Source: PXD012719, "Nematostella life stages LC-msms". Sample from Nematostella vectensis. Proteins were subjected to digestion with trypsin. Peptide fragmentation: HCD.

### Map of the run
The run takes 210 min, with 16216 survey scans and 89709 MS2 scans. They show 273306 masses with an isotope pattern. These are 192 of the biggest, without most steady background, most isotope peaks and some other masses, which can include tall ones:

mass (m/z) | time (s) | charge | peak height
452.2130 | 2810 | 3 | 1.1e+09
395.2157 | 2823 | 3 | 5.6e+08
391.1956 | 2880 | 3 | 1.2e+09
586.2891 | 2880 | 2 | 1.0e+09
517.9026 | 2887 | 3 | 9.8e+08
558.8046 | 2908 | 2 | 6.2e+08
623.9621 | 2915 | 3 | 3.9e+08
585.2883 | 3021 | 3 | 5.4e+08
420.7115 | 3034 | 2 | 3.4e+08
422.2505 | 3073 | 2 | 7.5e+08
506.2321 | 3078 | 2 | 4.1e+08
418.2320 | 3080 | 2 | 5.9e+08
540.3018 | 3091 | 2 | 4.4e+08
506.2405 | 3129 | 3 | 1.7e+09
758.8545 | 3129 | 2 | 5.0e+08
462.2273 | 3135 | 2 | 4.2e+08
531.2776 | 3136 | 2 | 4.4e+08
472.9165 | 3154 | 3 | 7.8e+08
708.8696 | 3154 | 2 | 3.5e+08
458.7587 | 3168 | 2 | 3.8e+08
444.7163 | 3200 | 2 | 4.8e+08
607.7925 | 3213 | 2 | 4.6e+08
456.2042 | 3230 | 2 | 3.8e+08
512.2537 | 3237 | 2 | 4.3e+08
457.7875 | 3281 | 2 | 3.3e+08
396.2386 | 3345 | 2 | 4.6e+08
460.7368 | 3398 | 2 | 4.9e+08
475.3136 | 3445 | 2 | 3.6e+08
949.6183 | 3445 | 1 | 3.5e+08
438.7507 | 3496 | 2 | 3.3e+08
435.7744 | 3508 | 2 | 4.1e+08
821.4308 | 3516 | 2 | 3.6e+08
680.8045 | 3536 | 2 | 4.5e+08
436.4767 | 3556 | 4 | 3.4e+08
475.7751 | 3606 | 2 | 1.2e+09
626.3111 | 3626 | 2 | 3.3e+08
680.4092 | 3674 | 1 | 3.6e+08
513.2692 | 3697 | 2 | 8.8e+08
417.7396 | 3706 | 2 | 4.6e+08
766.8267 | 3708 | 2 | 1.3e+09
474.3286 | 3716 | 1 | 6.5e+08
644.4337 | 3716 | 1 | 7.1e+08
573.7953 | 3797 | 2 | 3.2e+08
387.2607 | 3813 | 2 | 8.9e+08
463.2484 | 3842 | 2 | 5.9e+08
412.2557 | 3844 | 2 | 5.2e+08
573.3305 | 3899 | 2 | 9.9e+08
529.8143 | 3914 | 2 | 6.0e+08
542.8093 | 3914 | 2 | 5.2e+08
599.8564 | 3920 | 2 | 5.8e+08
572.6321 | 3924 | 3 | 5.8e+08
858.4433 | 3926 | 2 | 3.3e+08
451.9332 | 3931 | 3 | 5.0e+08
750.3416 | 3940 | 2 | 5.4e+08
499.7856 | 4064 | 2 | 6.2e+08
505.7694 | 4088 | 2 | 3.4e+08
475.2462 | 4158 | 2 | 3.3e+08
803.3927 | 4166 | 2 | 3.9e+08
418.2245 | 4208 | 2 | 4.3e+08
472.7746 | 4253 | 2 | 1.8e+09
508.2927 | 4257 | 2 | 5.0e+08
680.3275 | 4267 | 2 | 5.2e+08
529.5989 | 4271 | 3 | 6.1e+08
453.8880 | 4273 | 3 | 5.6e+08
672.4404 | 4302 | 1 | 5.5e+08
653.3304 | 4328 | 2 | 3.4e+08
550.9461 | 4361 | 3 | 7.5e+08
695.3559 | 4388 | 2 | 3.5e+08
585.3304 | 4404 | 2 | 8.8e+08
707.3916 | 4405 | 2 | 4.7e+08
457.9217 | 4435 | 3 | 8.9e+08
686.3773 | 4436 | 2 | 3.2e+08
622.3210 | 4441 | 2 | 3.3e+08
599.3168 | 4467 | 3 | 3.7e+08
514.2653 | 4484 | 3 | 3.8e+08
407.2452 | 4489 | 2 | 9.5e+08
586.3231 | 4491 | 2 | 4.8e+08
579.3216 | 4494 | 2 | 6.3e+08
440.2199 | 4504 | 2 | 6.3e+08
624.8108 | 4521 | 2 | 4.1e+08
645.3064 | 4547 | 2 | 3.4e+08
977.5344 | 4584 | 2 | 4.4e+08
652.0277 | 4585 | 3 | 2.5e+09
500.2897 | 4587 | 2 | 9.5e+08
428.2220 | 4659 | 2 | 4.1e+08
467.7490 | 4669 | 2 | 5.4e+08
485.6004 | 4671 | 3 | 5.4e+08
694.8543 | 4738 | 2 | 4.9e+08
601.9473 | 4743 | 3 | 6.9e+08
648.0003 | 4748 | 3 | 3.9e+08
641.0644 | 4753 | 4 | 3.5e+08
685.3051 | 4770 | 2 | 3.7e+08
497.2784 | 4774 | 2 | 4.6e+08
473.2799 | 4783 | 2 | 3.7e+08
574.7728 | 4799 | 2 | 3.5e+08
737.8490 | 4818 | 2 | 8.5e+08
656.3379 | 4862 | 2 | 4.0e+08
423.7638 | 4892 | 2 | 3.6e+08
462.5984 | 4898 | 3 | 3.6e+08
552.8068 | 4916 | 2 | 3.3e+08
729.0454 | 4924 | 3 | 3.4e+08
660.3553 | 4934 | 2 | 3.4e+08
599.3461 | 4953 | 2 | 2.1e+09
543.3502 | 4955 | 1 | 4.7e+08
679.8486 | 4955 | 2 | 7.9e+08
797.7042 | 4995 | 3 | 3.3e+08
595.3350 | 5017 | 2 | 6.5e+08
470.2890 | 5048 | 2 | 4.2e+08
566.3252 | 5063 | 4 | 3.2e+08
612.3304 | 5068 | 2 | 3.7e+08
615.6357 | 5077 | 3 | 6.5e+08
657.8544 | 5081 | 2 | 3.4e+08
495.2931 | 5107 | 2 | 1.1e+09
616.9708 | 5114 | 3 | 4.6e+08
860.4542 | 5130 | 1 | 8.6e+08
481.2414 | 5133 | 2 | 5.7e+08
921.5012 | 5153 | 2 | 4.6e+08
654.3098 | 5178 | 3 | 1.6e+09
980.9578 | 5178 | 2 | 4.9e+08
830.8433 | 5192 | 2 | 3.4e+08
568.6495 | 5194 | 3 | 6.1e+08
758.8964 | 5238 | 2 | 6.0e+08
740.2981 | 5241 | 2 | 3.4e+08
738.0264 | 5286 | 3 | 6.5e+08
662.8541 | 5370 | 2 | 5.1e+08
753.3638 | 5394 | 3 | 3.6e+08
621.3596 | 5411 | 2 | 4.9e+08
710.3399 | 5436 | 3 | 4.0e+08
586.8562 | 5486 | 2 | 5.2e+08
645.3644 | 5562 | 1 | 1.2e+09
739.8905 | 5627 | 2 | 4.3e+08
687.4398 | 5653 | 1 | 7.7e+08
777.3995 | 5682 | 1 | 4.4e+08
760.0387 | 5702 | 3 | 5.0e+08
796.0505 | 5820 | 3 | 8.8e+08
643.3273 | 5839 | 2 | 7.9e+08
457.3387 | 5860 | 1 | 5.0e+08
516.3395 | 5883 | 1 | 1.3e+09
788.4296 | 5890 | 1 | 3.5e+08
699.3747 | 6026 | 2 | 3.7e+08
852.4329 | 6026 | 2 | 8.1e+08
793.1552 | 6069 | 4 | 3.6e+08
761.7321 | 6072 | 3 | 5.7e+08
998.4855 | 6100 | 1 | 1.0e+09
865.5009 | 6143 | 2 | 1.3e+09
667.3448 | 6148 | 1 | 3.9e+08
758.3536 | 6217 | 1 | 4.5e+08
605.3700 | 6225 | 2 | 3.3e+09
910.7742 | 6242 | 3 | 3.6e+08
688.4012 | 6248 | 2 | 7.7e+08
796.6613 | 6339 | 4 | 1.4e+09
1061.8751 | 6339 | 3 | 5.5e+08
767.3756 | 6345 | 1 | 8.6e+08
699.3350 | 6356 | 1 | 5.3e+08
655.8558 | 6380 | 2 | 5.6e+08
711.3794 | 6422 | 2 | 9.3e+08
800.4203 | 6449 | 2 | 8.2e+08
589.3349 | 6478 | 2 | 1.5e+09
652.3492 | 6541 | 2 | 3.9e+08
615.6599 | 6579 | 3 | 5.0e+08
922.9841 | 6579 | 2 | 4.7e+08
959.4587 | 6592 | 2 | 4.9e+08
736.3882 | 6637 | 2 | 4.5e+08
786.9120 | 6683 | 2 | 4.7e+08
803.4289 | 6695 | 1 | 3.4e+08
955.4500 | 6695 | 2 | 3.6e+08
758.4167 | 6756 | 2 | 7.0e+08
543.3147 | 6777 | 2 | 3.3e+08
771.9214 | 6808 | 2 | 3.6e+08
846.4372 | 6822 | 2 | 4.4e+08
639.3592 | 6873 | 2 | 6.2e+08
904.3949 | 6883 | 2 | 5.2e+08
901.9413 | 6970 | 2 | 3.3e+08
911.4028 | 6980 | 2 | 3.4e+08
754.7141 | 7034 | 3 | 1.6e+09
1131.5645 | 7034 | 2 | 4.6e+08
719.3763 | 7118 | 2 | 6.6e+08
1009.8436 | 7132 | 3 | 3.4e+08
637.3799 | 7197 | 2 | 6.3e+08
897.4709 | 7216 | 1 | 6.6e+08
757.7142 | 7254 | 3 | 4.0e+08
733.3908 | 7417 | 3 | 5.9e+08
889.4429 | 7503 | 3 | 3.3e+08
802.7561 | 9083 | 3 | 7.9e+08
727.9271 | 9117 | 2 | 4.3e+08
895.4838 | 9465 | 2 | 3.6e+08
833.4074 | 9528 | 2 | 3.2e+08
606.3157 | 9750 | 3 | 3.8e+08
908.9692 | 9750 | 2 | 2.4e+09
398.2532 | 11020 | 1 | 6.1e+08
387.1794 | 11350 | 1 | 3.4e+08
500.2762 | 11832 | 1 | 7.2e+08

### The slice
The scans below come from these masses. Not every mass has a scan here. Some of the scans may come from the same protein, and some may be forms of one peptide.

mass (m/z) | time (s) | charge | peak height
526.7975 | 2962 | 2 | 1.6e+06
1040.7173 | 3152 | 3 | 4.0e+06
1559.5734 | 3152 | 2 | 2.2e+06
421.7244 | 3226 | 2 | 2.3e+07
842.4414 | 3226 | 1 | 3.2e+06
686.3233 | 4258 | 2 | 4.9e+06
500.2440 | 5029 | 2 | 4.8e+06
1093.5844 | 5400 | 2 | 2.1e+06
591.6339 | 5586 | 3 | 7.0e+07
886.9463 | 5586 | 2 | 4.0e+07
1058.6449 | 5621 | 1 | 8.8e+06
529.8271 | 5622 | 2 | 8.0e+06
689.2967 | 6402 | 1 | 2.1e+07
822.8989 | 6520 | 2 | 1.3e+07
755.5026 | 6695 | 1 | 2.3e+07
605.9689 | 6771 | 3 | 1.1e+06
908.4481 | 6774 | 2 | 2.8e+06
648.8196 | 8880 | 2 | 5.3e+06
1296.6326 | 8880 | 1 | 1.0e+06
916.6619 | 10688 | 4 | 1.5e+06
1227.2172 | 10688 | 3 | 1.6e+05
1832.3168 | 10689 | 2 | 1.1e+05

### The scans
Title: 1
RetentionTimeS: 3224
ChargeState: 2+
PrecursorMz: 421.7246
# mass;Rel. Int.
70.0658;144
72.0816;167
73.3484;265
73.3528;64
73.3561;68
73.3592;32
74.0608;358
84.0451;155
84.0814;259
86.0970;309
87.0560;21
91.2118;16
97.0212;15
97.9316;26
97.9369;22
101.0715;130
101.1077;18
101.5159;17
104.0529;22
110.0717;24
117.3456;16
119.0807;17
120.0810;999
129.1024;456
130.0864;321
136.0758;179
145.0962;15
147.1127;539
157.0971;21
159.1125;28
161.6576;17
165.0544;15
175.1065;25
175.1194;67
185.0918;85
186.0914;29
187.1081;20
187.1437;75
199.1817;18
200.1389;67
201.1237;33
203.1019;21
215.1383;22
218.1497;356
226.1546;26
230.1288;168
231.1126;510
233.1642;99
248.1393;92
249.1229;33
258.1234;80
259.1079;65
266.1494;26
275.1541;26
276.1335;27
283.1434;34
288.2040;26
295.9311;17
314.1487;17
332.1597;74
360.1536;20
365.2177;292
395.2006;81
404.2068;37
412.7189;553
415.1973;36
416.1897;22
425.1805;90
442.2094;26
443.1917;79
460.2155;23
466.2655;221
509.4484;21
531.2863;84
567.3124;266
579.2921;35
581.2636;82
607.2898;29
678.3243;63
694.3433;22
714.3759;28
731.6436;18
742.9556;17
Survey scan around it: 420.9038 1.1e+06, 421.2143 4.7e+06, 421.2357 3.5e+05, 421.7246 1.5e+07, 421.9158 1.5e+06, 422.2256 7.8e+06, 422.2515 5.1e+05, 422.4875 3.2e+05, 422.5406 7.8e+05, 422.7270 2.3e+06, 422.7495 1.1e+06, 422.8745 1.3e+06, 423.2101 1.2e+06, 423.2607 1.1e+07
Assigned peaks:
* 147.1127 = y1 +K
* 218.1497 = y2 +A
* 365.2177 = y3 +F
* 466.2655 = y4 +T
* 567.3124 = y5 +T
* 714.3759 = y6 +F
* 276.1335 = b2 +QF
* 129.1024 = y1-18
* 130.0864 = y1-17
* 200.1389 = y2-18
* 201.1237 = y2-17
* 275.1541 = y5-18^2
* 258.1234 = b2-18
* 259.1079 = b2-17
* 360.1536 = b3-17
* 460.2155 = b4-18
* 607.2898 = b5-18
* 678.3243 = b6-18
* 101.0715 = a1
* 248.1393 = a2
* 412.7189 = p-18^2
* 175.1065 = int. TT-28
* 185.0918 = int. TT-18
* 203.1019 = int. TT
* 231.1126 = int. FT-18
* 249.1229 = int. FT
* 74.0608 = immonium T
* 84.0451 = immonium Q-17
* 84.0814 = immonium K-17
* 101.1077 = immonium K
* 120.0810 = immonium F
Call: QFTTFAK
Confidence: secure, 99%
Protein: Uncharacterized protein (NEMVEDRAFT_v1g243369, A7S7F4)

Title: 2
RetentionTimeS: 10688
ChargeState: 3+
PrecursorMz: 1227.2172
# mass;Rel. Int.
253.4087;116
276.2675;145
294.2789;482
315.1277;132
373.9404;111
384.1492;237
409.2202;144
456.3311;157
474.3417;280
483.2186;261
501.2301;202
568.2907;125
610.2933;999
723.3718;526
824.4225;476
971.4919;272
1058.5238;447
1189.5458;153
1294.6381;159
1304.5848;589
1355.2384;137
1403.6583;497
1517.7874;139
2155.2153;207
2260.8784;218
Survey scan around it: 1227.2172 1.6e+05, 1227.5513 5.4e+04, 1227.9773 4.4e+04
Assigned peaks:
* 409.2202 = y3 +SFR
* 610.2933 = y6 +GGS
* 723.3718 = y7 +L
* 824.4225 = y8 +T
* 971.4919 = y9 +F
* 1058.5238 = y10 +S
* 1189.5458 = y11 +M
* 1304.5848 = y12 +D
* 1403.6583 = y13 +V
* 315.1277 = b3 +DAQ
* 501.2301 = b5 +SV
* 384.1492 = b4-18
* 483.2186 = b5-18
Call: DAQSVISTFESLC[+57.0215]C[+57.0215]SVQNTM[+15.9949]VDMSFTLGGSSFR with an M+2 precursor
Confidence: probable, 85%
Protein: Uncharacterized protein (NEMVEDRAFT_v1g243369, A7S7F4)

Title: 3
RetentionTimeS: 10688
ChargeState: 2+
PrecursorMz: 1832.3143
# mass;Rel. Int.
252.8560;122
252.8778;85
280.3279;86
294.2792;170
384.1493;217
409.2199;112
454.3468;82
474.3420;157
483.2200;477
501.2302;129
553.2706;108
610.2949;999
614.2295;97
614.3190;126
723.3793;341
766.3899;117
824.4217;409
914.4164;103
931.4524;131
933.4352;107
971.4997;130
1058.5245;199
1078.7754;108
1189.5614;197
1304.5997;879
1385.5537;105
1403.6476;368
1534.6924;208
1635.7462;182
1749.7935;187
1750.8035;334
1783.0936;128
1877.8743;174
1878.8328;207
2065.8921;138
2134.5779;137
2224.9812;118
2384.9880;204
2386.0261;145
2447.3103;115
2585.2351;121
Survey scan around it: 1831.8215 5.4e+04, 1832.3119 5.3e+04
Assigned peaks:
* 409.2199 = y3 +SFR
* 553.2706 = y5 +GS
* 610.2949 = y6 +G
* 723.3793 = y7 +L
* 824.4217 = y8 +T
* 971.4997 = y9 +F
* 1058.5245 = y10 +S
* 1189.5614 = y11 +M
* 1304.5997 = y12 +D
* 1403.6476 = y13 +V
* 1534.6924 = y14 +M
* 1635.7462 = y15 +T
* 1749.7935 = y16 +N
* 1878.8328 = y17 +Q[+0.9840]
* 2224.9812 = y20 +C[+57.0215]SV
* 2384.9880 = y21 +C[+57.0215]
* 501.2302 = b5
* 614.3190 = b6 +I
* 384.1493 = b4-18
* 483.2200 = b5-18
* 931.4524 = b9-18
* 1750.8035 = y16 13C
Call: DAQSVISTFESLC[+57.0215]C[+57.0215]SVQ[+0.9840]NTMVDMSFTLGGSSFR with an M+1 precursor
Confidence: uncertain, 55%
Competing matches: DAQSVISTFESLC[+57.0215]C[+57.0215]SVQN[+0.9840]TMVDMSFTLGGSSFR with an M+1 precursor - outside chance, 30%
Protein: Uncharacterized protein (NEMVEDRAFT_v1g243369, A7S7F4)

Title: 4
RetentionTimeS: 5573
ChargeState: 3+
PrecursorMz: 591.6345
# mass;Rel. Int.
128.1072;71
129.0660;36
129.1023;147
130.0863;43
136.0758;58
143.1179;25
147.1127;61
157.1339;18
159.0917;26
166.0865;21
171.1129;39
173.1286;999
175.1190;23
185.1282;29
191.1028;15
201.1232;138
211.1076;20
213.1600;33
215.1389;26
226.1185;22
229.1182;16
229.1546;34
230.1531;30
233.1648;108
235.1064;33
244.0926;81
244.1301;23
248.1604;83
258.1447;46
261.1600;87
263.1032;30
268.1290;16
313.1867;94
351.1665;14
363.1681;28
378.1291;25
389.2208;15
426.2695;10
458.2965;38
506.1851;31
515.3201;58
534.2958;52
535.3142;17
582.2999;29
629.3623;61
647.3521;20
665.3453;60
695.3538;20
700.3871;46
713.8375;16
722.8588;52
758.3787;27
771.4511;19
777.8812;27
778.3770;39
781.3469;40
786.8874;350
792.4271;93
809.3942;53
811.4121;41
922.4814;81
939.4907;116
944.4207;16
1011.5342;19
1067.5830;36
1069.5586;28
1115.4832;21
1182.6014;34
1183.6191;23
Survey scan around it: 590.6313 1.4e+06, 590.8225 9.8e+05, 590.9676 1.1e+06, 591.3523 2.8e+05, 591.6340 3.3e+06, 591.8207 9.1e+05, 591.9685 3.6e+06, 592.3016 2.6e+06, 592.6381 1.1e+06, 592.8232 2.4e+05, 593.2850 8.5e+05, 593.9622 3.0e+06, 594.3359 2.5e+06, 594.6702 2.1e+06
Assigned peaks:
* 147.1127 = y1 +K
* 248.1604 = y2 +T
* 458.2965 = y4 +PL
* 515.3201 = y5 +G
* 629.3623 = y6 +N
* 792.4271 = y7 +Y
* 939.4907 = y8 +F
* 1067.5830 = y9 +K
* 534.2958 = y9^2
* 665.3453 = y11^2 +FD
* 722.8588 = y12^2 +D
* 758.3787 = y13^2 +A
* 786.8874 = y14^2 +G
* 201.1232 = b2 +SI
* 258.1447 = b3 +G
* 129.1023 = y1-18
* 130.0863 = y1-17
* 777.8812 = y14-18^2
* 778.3770 = y14-17^2
* 173.1286 = a2
* 129.0660 = int. GA
* 143.1179 = int. IG-28
* 171.1129 = int. IG
* 215.1389 = int. LT
* 235.1064 = int. DF-28
* 244.0926 = int. GAD
* 244.1301 = int. DK
* 263.1032 = int. DF
* 378.1291 = int. DFD
* 136.0758 = immonium Y
Call: SIGADFDKFYNGPLTK
Confidence: secure, 99%
Protein: Uncharacterized protein (NEMVEDRAFT_v1g243369, A7S7F4)

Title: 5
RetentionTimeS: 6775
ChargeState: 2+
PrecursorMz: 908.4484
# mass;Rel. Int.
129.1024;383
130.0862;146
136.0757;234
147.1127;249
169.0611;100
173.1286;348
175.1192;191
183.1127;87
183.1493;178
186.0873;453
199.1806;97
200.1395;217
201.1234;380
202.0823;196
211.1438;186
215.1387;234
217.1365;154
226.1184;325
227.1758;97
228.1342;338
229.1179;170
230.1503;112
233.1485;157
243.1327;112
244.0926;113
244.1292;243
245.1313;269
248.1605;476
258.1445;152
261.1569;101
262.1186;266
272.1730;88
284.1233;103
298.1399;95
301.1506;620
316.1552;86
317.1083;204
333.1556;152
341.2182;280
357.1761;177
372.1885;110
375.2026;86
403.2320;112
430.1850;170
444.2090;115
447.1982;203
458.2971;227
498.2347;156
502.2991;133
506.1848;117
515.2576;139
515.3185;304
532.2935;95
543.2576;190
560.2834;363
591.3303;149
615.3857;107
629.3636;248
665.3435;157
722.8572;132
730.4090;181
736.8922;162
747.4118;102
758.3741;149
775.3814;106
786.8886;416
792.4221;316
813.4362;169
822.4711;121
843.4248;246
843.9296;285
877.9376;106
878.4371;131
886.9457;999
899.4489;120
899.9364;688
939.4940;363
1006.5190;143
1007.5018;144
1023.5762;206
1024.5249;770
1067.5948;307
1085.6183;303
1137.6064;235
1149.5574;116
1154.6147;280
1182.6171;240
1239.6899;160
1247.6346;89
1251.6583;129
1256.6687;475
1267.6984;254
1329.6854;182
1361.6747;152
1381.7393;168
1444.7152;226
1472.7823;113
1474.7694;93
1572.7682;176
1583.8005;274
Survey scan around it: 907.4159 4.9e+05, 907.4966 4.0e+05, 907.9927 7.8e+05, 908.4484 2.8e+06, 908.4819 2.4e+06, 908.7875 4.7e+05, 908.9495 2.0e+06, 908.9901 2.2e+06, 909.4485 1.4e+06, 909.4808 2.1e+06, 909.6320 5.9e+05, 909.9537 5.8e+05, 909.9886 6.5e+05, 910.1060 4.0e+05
Compared with scan 4, this peptide measures about 43.00 Da heavier. Shared peaks include that scan's y6, y7, y8, y9, y11^2, y12^2, y13^2 and y14^2. Shifted by that mass: that scan's b2 to 244.1292, b3 to 301.1506.
Assigned peaks:
* 147.1127 = y1 +K
* 248.1605 = y2 +T
* 458.2971 = y4 +PL
* 515.3185 = y5 +G
* 629.3636 = y6 +N
* 792.4221 = y7 +Y
* 939.4940 = y8 +F
* 1067.5948 = y9 +K
* 1182.6171 = y10 +D
* 1329.6854 = y11 +F
* 665.3435 = y11^2
* 1444.7152 = y12 +D
* 722.8572 = y12^2
* 758.3741 = y13^2 +A
* 1572.7682 = y14 +G
* 786.8886 = y14^2
* 843.4248 = y15^2 +I
* 244.1292 = b2 +[+43.0058]-SI
* 301.1506 = b3 +G
* 372.1885 = b4 +A
* 129.1024 = y1-18
* 130.0862 = y1-17
* 230.1503 = y2-18
* 226.1184 = b2-18
* 899.4489 = p-18^2
* 899.9364 = p-17^2
* 244.0926 = int. GAD
* 357.1761 = int. IGAD
* 136.0757 = immonium Y
* 843.9296 = y15^2 13C
Call: [+43.0058]-SIGADFDKFYNGPLTK
Confidence: probable, 90%
Protein: Uncharacterized protein (NEMVEDRAFT_v1g243369, A7S7F4)

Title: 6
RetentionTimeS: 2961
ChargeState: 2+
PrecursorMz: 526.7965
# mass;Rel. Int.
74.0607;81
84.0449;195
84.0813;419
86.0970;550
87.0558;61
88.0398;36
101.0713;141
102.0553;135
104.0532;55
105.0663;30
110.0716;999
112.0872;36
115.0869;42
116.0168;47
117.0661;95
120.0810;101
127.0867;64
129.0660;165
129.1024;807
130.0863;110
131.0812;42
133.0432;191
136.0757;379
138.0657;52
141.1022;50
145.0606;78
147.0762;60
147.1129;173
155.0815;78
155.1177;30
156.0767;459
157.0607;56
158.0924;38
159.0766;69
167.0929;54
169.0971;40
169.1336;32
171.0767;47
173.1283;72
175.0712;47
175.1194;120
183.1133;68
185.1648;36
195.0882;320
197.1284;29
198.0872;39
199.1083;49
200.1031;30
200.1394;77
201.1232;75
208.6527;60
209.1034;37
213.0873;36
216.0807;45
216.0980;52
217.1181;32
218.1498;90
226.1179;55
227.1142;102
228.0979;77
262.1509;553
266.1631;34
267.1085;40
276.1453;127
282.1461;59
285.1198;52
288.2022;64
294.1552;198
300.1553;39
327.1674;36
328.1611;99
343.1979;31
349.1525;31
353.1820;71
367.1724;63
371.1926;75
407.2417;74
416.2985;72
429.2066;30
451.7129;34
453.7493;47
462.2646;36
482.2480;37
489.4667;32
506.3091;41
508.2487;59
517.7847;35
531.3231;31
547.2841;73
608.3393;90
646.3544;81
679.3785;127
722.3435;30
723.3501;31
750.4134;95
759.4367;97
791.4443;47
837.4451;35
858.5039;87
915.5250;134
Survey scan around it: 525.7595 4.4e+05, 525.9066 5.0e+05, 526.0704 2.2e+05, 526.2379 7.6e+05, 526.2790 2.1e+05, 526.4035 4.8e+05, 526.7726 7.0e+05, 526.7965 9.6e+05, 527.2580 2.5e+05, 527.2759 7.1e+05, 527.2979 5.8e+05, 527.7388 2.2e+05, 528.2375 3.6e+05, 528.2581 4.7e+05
Assigned peaks:
* 175.1194 = y1 +R
* 262.1509 = y2 +S
* 547.2841 = y5 +AVD
* 646.3544 = y6 +V
* 759.4367 = y7 +I
* 858.5039 = y8 +V
* 915.5250 = y9 +G
* 195.0882 = b2 +HG
* 294.1552 = b3 +V
* 407.2417 = b4 +I
* 506.3091 = b5 +V
* 791.4443 = b8 +AVD
* 158.0924 = y1-17
* 276.1453 = b3-18
* 167.0929 = a2
* 266.1631 = a3
* 86.0970 = immonium L/I
* 88.0398 = immonium D
* 110.0716 = immonium H
* 112.0872 = immonium R-17
Call: HGVIVAVDSR
Confidence: secure, 99%
Protein: Proteasome subunit beta (NEMVEDRAFT_v1g173323, A7SQV3)

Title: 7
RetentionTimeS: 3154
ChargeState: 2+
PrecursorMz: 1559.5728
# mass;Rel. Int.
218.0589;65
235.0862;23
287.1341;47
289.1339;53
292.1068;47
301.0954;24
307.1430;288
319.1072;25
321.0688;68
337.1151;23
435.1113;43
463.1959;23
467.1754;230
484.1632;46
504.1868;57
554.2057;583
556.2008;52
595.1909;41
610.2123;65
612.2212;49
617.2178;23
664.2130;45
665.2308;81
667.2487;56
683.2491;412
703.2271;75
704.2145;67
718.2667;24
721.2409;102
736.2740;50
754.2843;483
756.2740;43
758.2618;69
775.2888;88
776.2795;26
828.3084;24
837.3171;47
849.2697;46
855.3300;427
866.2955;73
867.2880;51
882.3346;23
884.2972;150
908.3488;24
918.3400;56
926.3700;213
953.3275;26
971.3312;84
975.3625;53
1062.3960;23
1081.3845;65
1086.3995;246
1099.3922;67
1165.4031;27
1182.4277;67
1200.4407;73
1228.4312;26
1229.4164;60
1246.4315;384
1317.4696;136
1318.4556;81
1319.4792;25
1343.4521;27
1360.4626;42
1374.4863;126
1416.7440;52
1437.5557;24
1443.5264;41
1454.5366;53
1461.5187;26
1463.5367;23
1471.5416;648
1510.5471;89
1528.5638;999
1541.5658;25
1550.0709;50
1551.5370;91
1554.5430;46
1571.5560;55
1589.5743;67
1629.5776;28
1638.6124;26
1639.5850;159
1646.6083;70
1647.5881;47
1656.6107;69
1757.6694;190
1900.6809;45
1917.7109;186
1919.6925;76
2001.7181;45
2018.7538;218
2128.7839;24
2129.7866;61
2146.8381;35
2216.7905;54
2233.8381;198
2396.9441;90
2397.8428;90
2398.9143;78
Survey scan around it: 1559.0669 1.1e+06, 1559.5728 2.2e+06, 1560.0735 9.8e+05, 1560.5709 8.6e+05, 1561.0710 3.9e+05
Assigned peaks:
* 307.1430 = y2 +C[+57.0215]K
* 467.1754 = y3 +C[+57.0215]
* 554.2057 = y4 +S
* 683.2491 = y5 +E
* 754.2843 = y6 +A
* 855.3300 = y7 +T
* 926.3700 = y8 +A
* 1086.3995 = y9 +C[+57.0215]
* 1246.4315 = y10 +C[+57.0215]
* 1317.4696 = y11 +A
* 1374.4863 = y12 +G
* 1471.5416 = y13 +P
* 1528.5638 = y14 +G
* 1656.6107 = y15 +Q
* 1757.6694 = y16 +T
* 1917.7109 = y17 +C[+57.0215]
* 2018.7538 = y18 +T
* 2233.8381 = y20 +SQ
* 218.0589 = b2 +GC[+57.0215]
* 435.1113 = b4 +GC[+57.0215]
* 721.2409 = b7 +TGQ
* 884.2972 = b8 +Y
* 971.3312 = b9 +S
* 1099.3922 = b10 +Q
* 1200.4407 = b11 +T
* 1360.4626 = b12 +C[+57.0215]
* 1461.5187 = b13 +T
* 1589.5743 = b14 +Q
* 1646.6083 = b15 +G
* 289.1339 = y2-18
* 736.2740 = y6-18
* 837.3171 = y7-18
* 1228.4312 = y10-18
* 1510.5471 = y14-18
* 756.2740 = y14-17^2
* 1638.6124 = y15-18
* 1639.5850 = y15-17
* 1900.6809 = y17-17
* 2001.7181 = y18-17
* 2128.7839 = y19-18
* 2129.7866 = y19-17
* 703.2271 = b7-18
* 704.2145 = b7-17
* 866.2955 = b8-18
* 953.3275 = b9-18
* 1081.3845 = b10-18
* 1182.4277 = b11-18
* 1343.4521 = b12-17
* 1571.5560 = b14-18
* 1629.5776 = b15-17
* 1550.0709 = p-18^2
* 287.1341 = int. TGQ
* 301.0954 = int. GC[+57.0215]T-18
* 319.1072 = int. GC[+57.0215]T
* 321.0688 = int. C[+57.0215]C[+57.0215]
* 617.2178 = int. PGAC[+57.0215]C[+57.0215]A
Call: GC[+57.0215]GC[+57.0215]TGQYSQTC[+57.0215]TQGPGAC[+57.0215]C[+57.0215]ATAESC[+57.0215]C[+57.0215]K with an M+1 precursor
Confidence: secure, 99%
Protein: Uncharacterized protein (NEMVEDRAFT_v1g243369, A7S7F4)

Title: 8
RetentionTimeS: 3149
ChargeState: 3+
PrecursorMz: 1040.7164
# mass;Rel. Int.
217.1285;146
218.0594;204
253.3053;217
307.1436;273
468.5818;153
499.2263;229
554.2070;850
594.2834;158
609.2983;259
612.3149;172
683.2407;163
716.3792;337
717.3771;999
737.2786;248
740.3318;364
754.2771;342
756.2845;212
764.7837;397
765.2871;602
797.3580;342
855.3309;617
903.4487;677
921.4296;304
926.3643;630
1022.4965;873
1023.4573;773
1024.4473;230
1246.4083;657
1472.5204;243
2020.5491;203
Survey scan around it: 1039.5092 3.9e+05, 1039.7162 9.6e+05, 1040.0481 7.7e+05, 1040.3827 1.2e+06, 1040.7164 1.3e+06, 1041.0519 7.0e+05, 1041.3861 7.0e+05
Assigned peaks:
* 307.1436 = y2 +C[+57.0215]K
* 554.2070 = y4 +SC[+57.0215]
* 683.2407 = y5 +E
* 754.2771 = y6 +A
* 855.3309 = y7 +T
* 926.3643 = y8 +A
* 1246.4083 = y10 +C[+57.0215]C[+57.0215]
* 764.7837 = y14^2
* 218.0594 = b2 +GC[+57.0215]
* 756.2845 = y14-17^2
* 765.2871 = y14^2 13C
Call: GC[+57.0215]GC[+57.0215]TGQYSQTC[+57.0215]TQGPGAC[+57.0215]C[+57.0215]ATAESC[+57.0215]C[+57.0215]K with an M+3 precursor
Confidence: uncertain, 60%
Competing matches: GC[+57.0215]GC[+57.0215]TGQYSQTC[+57.0215]TQ[+0.9840]GPGAC[+57.0215]C[+57.0215]ATAESC[+57.0215]C[+57.0215]K with an M+2 precursor - outside chance, 10%; GC[+57.0215]GC[+57.0215]TGQYSQ[+0.9840]TC[+57.0215]TQGPGAC[+57.0215]C[+57.0215]ATAESC[+57.0215]C[+57.0215]K with an M+2 precursor - outside chance, 10%; GC[+57.0215]GC[+57.0215]TGQ[+0.9840]YSQTC[+57.0215]TQGPGAC[+57.0215]C[+57.0215]ATAESC[+57.0215]C[+57.0215]K with an M+2 precursor - outside chance, 10%
Protein: Uncharacterized protein (NEMVEDRAFT_v1g243369, A7S7F4)

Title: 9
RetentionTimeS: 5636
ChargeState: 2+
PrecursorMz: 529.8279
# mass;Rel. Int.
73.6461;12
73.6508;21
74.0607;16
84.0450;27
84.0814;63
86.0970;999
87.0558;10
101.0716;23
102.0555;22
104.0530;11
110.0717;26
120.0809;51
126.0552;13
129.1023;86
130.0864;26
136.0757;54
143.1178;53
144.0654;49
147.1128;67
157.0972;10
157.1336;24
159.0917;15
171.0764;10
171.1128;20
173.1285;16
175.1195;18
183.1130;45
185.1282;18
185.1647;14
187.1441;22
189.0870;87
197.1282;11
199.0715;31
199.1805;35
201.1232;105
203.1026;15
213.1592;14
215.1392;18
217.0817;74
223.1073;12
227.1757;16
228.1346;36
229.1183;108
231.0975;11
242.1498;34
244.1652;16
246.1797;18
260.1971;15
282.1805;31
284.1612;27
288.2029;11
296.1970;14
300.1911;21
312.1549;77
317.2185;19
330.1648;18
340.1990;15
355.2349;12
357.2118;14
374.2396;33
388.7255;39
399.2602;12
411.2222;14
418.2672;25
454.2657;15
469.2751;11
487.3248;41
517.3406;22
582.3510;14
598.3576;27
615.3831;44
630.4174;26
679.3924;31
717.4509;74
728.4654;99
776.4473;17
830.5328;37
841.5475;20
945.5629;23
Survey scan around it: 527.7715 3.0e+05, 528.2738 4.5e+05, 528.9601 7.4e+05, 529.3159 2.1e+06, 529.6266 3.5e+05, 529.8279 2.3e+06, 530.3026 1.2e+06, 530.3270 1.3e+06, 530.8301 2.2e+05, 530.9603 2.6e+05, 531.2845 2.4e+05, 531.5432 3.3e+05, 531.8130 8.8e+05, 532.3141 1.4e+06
Assigned peaks:
* 147.1128 = y1 +K
* 246.1797 = y2 +V
* 317.2185 = y3 +A
* 418.2672 = y4 +T
* 517.3406 = y5 +V
* 630.4174 = y6 +L
* 717.4509 = y7 +S
* 830.5328 = y8 +I
* 945.5629 = y9 +D
* 229.1183 = b2 +LD
* 129.1023 = y1-18
* 130.0864 = y1-17
* 300.1911 = y3-17
* 411.2222 = b4-18
* 201.1232 = a2
* 143.1178 = int. AV-28
* 171.1128 = int. AV
* 185.1647 = int. LV-28
* 213.1592 = int. LV
* 74.0607 = immonium T
* 84.0814 = immonium K-17
* 86.0970 = immonium L/I
Call: LDISLVTAVK
Confidence: secure, 99%
Protein: Uncharacterized protein (NEMVEDRAFT_v1g243369, A7S7F4)

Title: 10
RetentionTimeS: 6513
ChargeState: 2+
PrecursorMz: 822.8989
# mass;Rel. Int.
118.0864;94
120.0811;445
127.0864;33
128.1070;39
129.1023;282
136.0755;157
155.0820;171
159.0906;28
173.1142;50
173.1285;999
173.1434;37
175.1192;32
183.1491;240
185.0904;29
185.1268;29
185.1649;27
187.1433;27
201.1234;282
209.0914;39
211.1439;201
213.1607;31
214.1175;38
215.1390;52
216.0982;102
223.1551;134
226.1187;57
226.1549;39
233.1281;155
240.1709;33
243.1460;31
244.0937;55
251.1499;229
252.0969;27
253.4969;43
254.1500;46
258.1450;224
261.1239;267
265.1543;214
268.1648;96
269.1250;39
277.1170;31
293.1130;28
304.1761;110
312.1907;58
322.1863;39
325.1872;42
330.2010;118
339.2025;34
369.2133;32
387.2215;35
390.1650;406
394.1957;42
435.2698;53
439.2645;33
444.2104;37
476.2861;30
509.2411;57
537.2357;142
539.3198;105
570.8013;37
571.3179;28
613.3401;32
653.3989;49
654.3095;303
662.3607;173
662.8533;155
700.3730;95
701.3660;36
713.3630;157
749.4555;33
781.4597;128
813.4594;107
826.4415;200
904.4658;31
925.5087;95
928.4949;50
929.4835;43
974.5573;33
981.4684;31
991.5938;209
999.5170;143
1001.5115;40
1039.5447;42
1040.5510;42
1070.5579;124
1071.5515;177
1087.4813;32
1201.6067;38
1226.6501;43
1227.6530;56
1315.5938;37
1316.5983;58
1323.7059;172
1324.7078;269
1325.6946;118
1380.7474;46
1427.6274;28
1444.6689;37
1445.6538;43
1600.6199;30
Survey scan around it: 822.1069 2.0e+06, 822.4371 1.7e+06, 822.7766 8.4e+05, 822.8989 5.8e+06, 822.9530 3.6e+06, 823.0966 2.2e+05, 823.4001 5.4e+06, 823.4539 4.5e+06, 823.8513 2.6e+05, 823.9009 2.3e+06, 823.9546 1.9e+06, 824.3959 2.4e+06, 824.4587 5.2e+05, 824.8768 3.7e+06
Against scan 4, this peptide measures about 128.10 Da lighter. Recurring here: that scan's b2 and b3. Shifted by that mass: scan 4's y4 to 330.2010 (y3 here), y5 to 387.2215 (y4 here).
Assigned peaks:
* 330.2010 = y3 +PLT
* 387.2215 = y4 +G
* 1201.6067 = y10
* 1316.5983 = y11 +D
* 1444.6689 = y13 +GA
* 201.1234 = b2 +SI
* 258.1450 = b3 +G
* 444.2104 = b5 +AD
* 981.4684 = b9
* 1315.5938 = b12 +YNG
* 215.1390 = y2-18
* 312.1907 = y3-18
* 369.2133 = y4-18
* 1427.6274 = y13-17
* 173.1285 = a2
* 244.0937 = int. GAD
* 268.1648 = int. GPL
* 269.1250 = int. NGP
* 120.0811 = immonium F
* 136.0755 = immonium Y
Call: SIGADFDKFYNGPLT
Confidence: favoured, 75%
Protein: Uncharacterized protein (NEMVEDRAFT_v1g243369, A7S7F4), if the peptide is right

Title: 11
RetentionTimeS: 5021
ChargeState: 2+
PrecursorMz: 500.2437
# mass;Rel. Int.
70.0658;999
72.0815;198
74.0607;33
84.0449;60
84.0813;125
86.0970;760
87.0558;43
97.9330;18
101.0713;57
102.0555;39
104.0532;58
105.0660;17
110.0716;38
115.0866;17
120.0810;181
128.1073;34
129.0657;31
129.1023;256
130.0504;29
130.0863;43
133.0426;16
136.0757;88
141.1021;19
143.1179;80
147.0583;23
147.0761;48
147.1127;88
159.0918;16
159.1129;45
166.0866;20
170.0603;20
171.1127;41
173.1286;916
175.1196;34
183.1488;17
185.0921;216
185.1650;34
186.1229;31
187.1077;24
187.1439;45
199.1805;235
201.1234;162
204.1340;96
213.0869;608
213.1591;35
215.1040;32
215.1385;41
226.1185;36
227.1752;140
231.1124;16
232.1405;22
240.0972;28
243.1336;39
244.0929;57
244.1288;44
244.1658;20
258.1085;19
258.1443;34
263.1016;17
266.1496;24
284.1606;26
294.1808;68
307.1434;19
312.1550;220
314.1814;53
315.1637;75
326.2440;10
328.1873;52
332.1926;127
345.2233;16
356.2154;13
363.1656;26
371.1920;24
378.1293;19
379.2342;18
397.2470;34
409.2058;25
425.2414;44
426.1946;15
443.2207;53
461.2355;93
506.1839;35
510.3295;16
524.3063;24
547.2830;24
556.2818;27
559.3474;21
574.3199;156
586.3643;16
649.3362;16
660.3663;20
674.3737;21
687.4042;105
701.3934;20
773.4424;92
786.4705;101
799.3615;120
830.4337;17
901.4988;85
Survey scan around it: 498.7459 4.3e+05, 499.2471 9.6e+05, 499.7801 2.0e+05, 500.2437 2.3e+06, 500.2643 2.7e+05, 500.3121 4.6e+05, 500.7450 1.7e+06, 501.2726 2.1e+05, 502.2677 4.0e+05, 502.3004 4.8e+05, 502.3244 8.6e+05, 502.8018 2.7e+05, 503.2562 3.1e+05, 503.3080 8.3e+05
Relative to scan 4, this peptide measures about 773.41 Da lighter. Shared peaks include that scan's b2 and b3. Moved by the same mass: scan 4's y8 to 166.0866 (y1 here), y9 to 294.1808 (y2 here).
Assigned peaks:
* 166.0866 = y1 +F
* 294.1808 = y2 +K
* 409.2058 = y3 +D
* 556.2818 = y4 +F
* 799.3615 = y7 +GAD
* 201.1234 = b2 +SI
* 258.1443 = b3 +G
* 426.1946 = b5-18
* 173.1286 = a2
* 244.0929 = int. GAD
* 378.1293 = int. DFD
* 84.0813 = immonium K-17
* 86.0970 = immonium L/I
* 120.0810 = immonium F
Call: SIGADFDKF
Confidence: favoured, 65%
Protein: Uncharacterized protein (NEMVEDRAFT_v1g243369, A7S7F4), if the peptide is right

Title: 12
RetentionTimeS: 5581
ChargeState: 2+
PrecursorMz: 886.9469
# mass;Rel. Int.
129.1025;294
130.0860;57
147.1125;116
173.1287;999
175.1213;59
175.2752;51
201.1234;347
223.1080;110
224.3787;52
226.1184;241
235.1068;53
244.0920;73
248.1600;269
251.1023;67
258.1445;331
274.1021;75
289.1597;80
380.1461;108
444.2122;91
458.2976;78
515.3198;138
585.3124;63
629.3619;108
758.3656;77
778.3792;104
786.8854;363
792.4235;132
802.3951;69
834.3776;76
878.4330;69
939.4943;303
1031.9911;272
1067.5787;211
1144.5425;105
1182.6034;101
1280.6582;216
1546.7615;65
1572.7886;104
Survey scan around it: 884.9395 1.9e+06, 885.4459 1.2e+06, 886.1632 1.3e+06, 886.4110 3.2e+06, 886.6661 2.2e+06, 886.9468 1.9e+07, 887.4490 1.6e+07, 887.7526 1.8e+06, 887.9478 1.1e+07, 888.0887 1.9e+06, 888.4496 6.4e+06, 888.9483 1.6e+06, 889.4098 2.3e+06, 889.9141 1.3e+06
Same neutral mass as scan 4, in a different charge state and at about the same time. The peaks in common include scan 4's y2, y4, y5, y6, y7, y8, y9 and y14^2.
Assigned peaks:
* 147.1125 = y1 +K
* 248.1600 = y2 +T
* 458.2976 = y4 +PL
* 515.3198 = y5 +G
* 629.3619 = y6 +N
* 792.4235 = y7 +Y
* 939.4943 = y8 +F
* 1067.5787 = y9 +K
* 1182.6034 = y10 +D
* 1572.7886 = y14
* 786.8854 = y14^2
* 201.1234 = b2 +SI
* 258.1445 = b3 +G
* 444.2122 = b5 +AD
* 1144.5425 = b10
* 129.1025 = y1-18
* 130.0860 = y1-17
* 778.3792 = y14-17^2
* 173.1287 = a2
* 878.4330 = p-17^2
* 244.0920 = int. GAD
Call: SIGADFDKFYNGPLTK
Confidence: secure, 99%
Protein: Uncharacterized protein (NEMVEDRAFT_v1g243369, A7S7F4)

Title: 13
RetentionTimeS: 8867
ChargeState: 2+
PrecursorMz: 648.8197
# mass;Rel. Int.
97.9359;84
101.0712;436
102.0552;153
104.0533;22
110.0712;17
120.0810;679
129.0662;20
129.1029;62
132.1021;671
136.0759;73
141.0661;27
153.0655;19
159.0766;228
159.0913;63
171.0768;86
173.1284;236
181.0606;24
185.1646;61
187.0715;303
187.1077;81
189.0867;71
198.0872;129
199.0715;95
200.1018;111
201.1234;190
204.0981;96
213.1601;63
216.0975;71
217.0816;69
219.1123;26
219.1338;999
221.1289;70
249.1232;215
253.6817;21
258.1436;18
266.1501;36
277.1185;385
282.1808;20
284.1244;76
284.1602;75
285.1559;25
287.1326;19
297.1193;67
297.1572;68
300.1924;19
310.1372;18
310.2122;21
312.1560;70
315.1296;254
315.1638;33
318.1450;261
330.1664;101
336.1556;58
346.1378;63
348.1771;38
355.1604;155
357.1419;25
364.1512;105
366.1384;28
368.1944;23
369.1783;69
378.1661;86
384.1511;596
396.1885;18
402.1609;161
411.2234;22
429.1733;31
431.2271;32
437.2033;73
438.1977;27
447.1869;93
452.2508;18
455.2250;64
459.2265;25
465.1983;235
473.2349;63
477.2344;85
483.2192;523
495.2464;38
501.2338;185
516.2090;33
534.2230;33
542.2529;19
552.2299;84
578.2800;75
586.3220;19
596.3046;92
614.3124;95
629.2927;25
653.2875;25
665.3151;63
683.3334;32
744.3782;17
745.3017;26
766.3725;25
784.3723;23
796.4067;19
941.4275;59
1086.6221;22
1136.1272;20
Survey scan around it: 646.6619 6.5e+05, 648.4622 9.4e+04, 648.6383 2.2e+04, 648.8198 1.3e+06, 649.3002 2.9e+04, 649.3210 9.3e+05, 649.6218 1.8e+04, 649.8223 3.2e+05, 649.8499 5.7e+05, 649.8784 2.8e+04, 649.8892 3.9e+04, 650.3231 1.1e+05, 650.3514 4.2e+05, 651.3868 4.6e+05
Assigned peaks:
* 132.1021 = y1 +L
* 219.1338 = y2 +S
* 348.1771 = y3 +E
* 495.2464 = y4 +F
* 683.3334 = y6 +ST
* 796.4067 = y7 +I
* 187.0715 = b2 +DA
* 315.1296 = b3 +Q
* 402.1609 = b4 +S
* 501.2338 = b5 +V
* 614.3124 = b6 +I
* 201.1234 = y2-18
* 330.1664 = y3-18
* 477.2344 = y4-18
* 578.2800 = y5-18
* 665.3151 = y6-18
* 297.1193 = b3-18
* 384.1511 = b4-18
* 483.2192 = b5-18
* 596.3046 = b6-18
* 159.0766 = a2
* 287.1326 = a3
* 473.2349 = a5
* 586.3220 = a6
* 171.0768 = int. ST-18
* 185.1646 = int. VI-28
* 187.1077 = int. SV
* 189.0867 = int. ST
* 198.0872 = int. QS-18
* 199.0715 = int. ES-18
* 200.1018 = int. AQ
* 213.1601 = int. VI
* 216.0975 = int. QS
* 217.0816 = int. ES
* 221.1289 = int. TF-28
* 249.1232 = int. TF
* 277.1185 = int. FE
* 282.1808 = int. SVI-18
* 297.1572 = int. QSV-18
* 300.1924 = int. SVI
* 315.1638 = int. QSV
* 318.1450 = int. STF-18
* 336.1556 = int. STF
* 346.1378 = int. FES-18
* 364.1512 = int. FES
* 378.1661 = int. TFE
* 465.1983 = int. STFE
* 101.0712 = immonium Q
* 102.0552 = immonium E
* 120.0810 = immonium F
Call: DAQSVISTFESL
Confidence: secure, 99%
Protein: Uncharacterized protein (NEMVEDRAFT_v1g243369, A7S7F4)

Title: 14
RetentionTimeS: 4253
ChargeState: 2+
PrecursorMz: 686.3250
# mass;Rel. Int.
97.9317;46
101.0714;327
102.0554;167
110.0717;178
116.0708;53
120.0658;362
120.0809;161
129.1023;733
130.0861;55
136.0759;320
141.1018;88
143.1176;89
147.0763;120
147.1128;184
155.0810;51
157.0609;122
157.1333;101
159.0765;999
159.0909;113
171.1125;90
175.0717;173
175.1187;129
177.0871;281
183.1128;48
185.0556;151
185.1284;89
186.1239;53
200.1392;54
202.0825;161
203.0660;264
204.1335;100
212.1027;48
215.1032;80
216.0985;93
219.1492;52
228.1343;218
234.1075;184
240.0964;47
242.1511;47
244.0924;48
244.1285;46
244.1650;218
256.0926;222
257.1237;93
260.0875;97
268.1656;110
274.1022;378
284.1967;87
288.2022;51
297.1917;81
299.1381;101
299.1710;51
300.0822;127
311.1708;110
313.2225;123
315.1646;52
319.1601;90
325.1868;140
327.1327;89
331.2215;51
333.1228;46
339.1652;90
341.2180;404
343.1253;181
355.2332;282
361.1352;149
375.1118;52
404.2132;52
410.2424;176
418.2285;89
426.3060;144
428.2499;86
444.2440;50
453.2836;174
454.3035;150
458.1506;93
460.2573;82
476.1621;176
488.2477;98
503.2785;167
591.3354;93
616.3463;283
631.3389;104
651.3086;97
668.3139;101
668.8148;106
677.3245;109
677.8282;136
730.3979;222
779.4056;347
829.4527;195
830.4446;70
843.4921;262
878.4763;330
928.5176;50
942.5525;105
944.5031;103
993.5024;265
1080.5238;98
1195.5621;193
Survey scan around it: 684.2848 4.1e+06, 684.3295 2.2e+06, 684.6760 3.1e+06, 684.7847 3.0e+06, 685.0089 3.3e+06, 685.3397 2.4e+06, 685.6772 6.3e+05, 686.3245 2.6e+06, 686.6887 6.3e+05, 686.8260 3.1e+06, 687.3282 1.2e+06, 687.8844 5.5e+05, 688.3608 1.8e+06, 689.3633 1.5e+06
Assigned peaks:
* 120.0658 = y1 +T
* 177.0871 = y2 +G
* 186.1239 = b2 +KG
* 453.2836 = b5 +PGL
* 616.3463 = b6 +Y
* 779.4056 = b7 +Y
* 878.4763 = b8 +V
* 993.5024 = b9 +D
* 1195.5621 = b11 +SD
* 102.0554 = y1-18
* 159.0765 = y2-18
* 274.1022 = y3-18
* 361.1352 = y4-18
* 476.1621 = y5-18
* 488.2477 = b9-18^2
* 677.3245 = p-18^2
* 212.1027 = int. GPG
* 260.0875 = int. SDG
* 268.1656 = int. PGL
* 325.1868 = int. GPGL
* 375.1118 = int. DSDG
* 136.0759 = immonium Y
* 677.8282 = p-18^2 13C
Call: KGPGLYYVDSDGT
Confidence: secure, 99%
Protein: Proteasome subunit beta (NEMVEDRAFT_v1g173323, A7SQV3)

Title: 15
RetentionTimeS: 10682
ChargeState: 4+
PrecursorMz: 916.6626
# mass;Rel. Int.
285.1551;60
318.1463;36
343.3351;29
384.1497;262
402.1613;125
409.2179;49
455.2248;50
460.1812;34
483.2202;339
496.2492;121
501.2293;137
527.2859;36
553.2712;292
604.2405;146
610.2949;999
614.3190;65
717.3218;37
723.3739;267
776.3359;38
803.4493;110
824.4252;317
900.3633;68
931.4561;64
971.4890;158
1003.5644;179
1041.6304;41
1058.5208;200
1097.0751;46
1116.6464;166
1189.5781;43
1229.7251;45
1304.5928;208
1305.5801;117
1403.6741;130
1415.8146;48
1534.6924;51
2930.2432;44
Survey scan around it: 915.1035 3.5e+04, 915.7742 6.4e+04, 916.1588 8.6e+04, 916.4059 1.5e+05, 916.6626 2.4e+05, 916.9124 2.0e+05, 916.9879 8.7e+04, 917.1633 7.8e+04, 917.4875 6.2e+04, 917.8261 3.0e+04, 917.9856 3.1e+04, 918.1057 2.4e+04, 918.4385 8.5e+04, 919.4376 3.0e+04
Assigned peaks:
* 409.2179 = y3 +SFR
* 496.2492 = y4 +S
* 553.2712 = y5 +G
* 610.2949 = y6 +G
* 723.3739 = y7 +L
* 824.4252 = y8 +T
* 971.4890 = y9 +F
* 1058.5208 = y10 +S
* 1189.5781 = y11 +M
* 1304.5928 = y12 +D
* 1403.6741 = y13 +V
* 1534.6924 = y14 +M
* 402.1613 = b4
* 501.2293 = b5 +V
* 614.3190 = b6 +I
* 384.1497 = b4-18
* 483.2202 = b5-18
* 931.4561 = b9-18
Call: DAQSVISTFESLC[+57.0215]C[+57.0215]SVQNTMVDMSFTLGGSSFR with an M+2 precursor
Confidence: favoured, 75%
Competing matches: DAQSVISTFESLC[+57.0215]C[+57.0215]SVQN[+0.9840]TMVDMSFTLGGSSFR with an M+1 precursor - outside chance, 10%
Protein: Uncharacterized protein (NEMVEDRAFT_v1g243369, A7S7F4)

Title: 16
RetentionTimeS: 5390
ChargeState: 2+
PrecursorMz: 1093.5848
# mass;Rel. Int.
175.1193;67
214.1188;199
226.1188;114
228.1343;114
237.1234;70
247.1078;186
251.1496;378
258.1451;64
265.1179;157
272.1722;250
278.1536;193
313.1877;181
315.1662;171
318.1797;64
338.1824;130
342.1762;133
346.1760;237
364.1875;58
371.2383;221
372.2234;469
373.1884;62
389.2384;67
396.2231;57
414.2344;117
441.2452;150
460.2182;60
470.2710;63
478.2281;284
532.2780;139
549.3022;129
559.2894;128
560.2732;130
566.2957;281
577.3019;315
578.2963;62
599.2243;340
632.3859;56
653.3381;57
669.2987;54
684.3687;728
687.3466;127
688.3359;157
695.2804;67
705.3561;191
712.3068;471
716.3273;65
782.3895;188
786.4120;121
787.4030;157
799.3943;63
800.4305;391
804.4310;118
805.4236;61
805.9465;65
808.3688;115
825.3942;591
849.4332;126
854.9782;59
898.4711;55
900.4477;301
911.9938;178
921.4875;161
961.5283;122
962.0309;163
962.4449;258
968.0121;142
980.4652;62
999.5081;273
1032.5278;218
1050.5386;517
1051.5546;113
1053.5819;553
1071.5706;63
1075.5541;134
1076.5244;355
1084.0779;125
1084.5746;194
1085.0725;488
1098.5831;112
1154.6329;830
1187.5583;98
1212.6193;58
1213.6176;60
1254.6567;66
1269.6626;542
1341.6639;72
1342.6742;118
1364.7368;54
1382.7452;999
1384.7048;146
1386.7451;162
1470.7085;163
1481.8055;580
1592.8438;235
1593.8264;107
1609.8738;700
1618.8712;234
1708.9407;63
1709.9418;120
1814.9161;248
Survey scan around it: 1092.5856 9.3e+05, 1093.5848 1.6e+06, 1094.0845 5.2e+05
Assigned peaks: no assignments
Call: unassigned

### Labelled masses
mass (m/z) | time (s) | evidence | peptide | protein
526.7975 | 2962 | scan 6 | HGVIVAVDSR | Proteasome subunit beta (A7SQV3)
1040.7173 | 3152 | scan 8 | GC[+57.0215]GC[+57.0215]TGQYSQTC[+57.0215]TQGPGAC[+57.0215]C[+57.0215]ATAESC[+57.0215]C[+57.0215]K with an M+3 precursor (uncertain) | Uncharacterized protein (A7S7F4)
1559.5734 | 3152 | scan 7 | GC[+57.0215]GC[+57.0215]TGQYSQTC[+57.0215]TQGPGAC[+57.0215]C[+57.0215]ATAESC[+57.0215]C[+57.0215]K with an M+1 precursor | Uncharacterized protein (A7S7F4)
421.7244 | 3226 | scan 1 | QFTTFAK | Uncharacterized protein (A7S7F4)
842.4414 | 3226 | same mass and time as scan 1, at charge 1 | QFTTFAK | Uncharacterized protein (A7S7F4)
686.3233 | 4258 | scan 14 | KGPGLYYVDSDGT | Proteasome subunit beta (A7SQV3)
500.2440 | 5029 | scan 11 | SIGADFDKF (uncertain) | Uncharacterized protein (A7S7F4), if the peptide is right
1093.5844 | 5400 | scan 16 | unknown | -
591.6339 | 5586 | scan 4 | SIGADFDKFYNGPLTK | Uncharacterized protein (A7S7F4)
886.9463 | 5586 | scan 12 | SIGADFDKFYNGPLTK | Uncharacterized protein (A7S7F4)
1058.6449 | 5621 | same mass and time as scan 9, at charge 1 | LDISLVTAVK | Uncharacterized protein (A7S7F4)
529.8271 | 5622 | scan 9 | LDISLVTAVK | Uncharacterized protein (A7S7F4)
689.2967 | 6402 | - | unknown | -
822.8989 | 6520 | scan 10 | SIGADFDKFYNGPLT (uncertain) | Uncharacterized protein (A7S7F4), if the peptide is right
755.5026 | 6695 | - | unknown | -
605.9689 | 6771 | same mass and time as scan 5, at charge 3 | [+43.0058]-SIGADFDKFYNGPLTK | Uncharacterized protein (A7S7F4)
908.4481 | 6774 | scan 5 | [+43.0058]-SIGADFDKFYNGPLTK | Uncharacterized protein (A7S7F4)
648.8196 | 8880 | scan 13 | DAQSVISTFESL | Uncharacterized protein (A7S7F4)
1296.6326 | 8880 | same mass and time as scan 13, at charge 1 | DAQSVISTFESL | Uncharacterized protein (A7S7F4)
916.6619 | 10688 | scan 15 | DAQSVISTFESLC[+57.0215]C[+57.0215]SVQNTMVDMSFTLGGSSFR with an M+2 precursor (uncertain) | Uncharacterized protein (A7S7F4)
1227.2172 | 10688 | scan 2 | DAQSVISTFESLC[+57.0215]C[+57.0215]SVQNTM[+15.9949]VDMSFTLGGSSFR with an M+2 precursor | Uncharacterized protein (A7S7F4)
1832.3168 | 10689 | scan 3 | DAQSVISTFESLC[+57.0215]C[+57.0215]SVQ[+0.9840]NTMVDMSFTLGGSSFR with an M+1 precursor (uncertain) | Uncharacterized protein (A7S7F4)

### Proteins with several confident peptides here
- Scans 1, 2, 3, 4, 5, 7, 8, 9, 12, 13 and 15: 6 peptides of Uncharacterized protein (NEMVEDRAFT_v1g243369, A7S7F4). These scans cover residues 96-111, 133-182 and 222-249 of its 329 residues. Scans 10 and 11 may belong here too.
- Scans 6 and 14: 2 peptides of Proteasome subunit beta (NEMVEDRAFT_v1g173323, A7SQV3). These scans cover residues 84-93 and 181-193 of its 279 residues.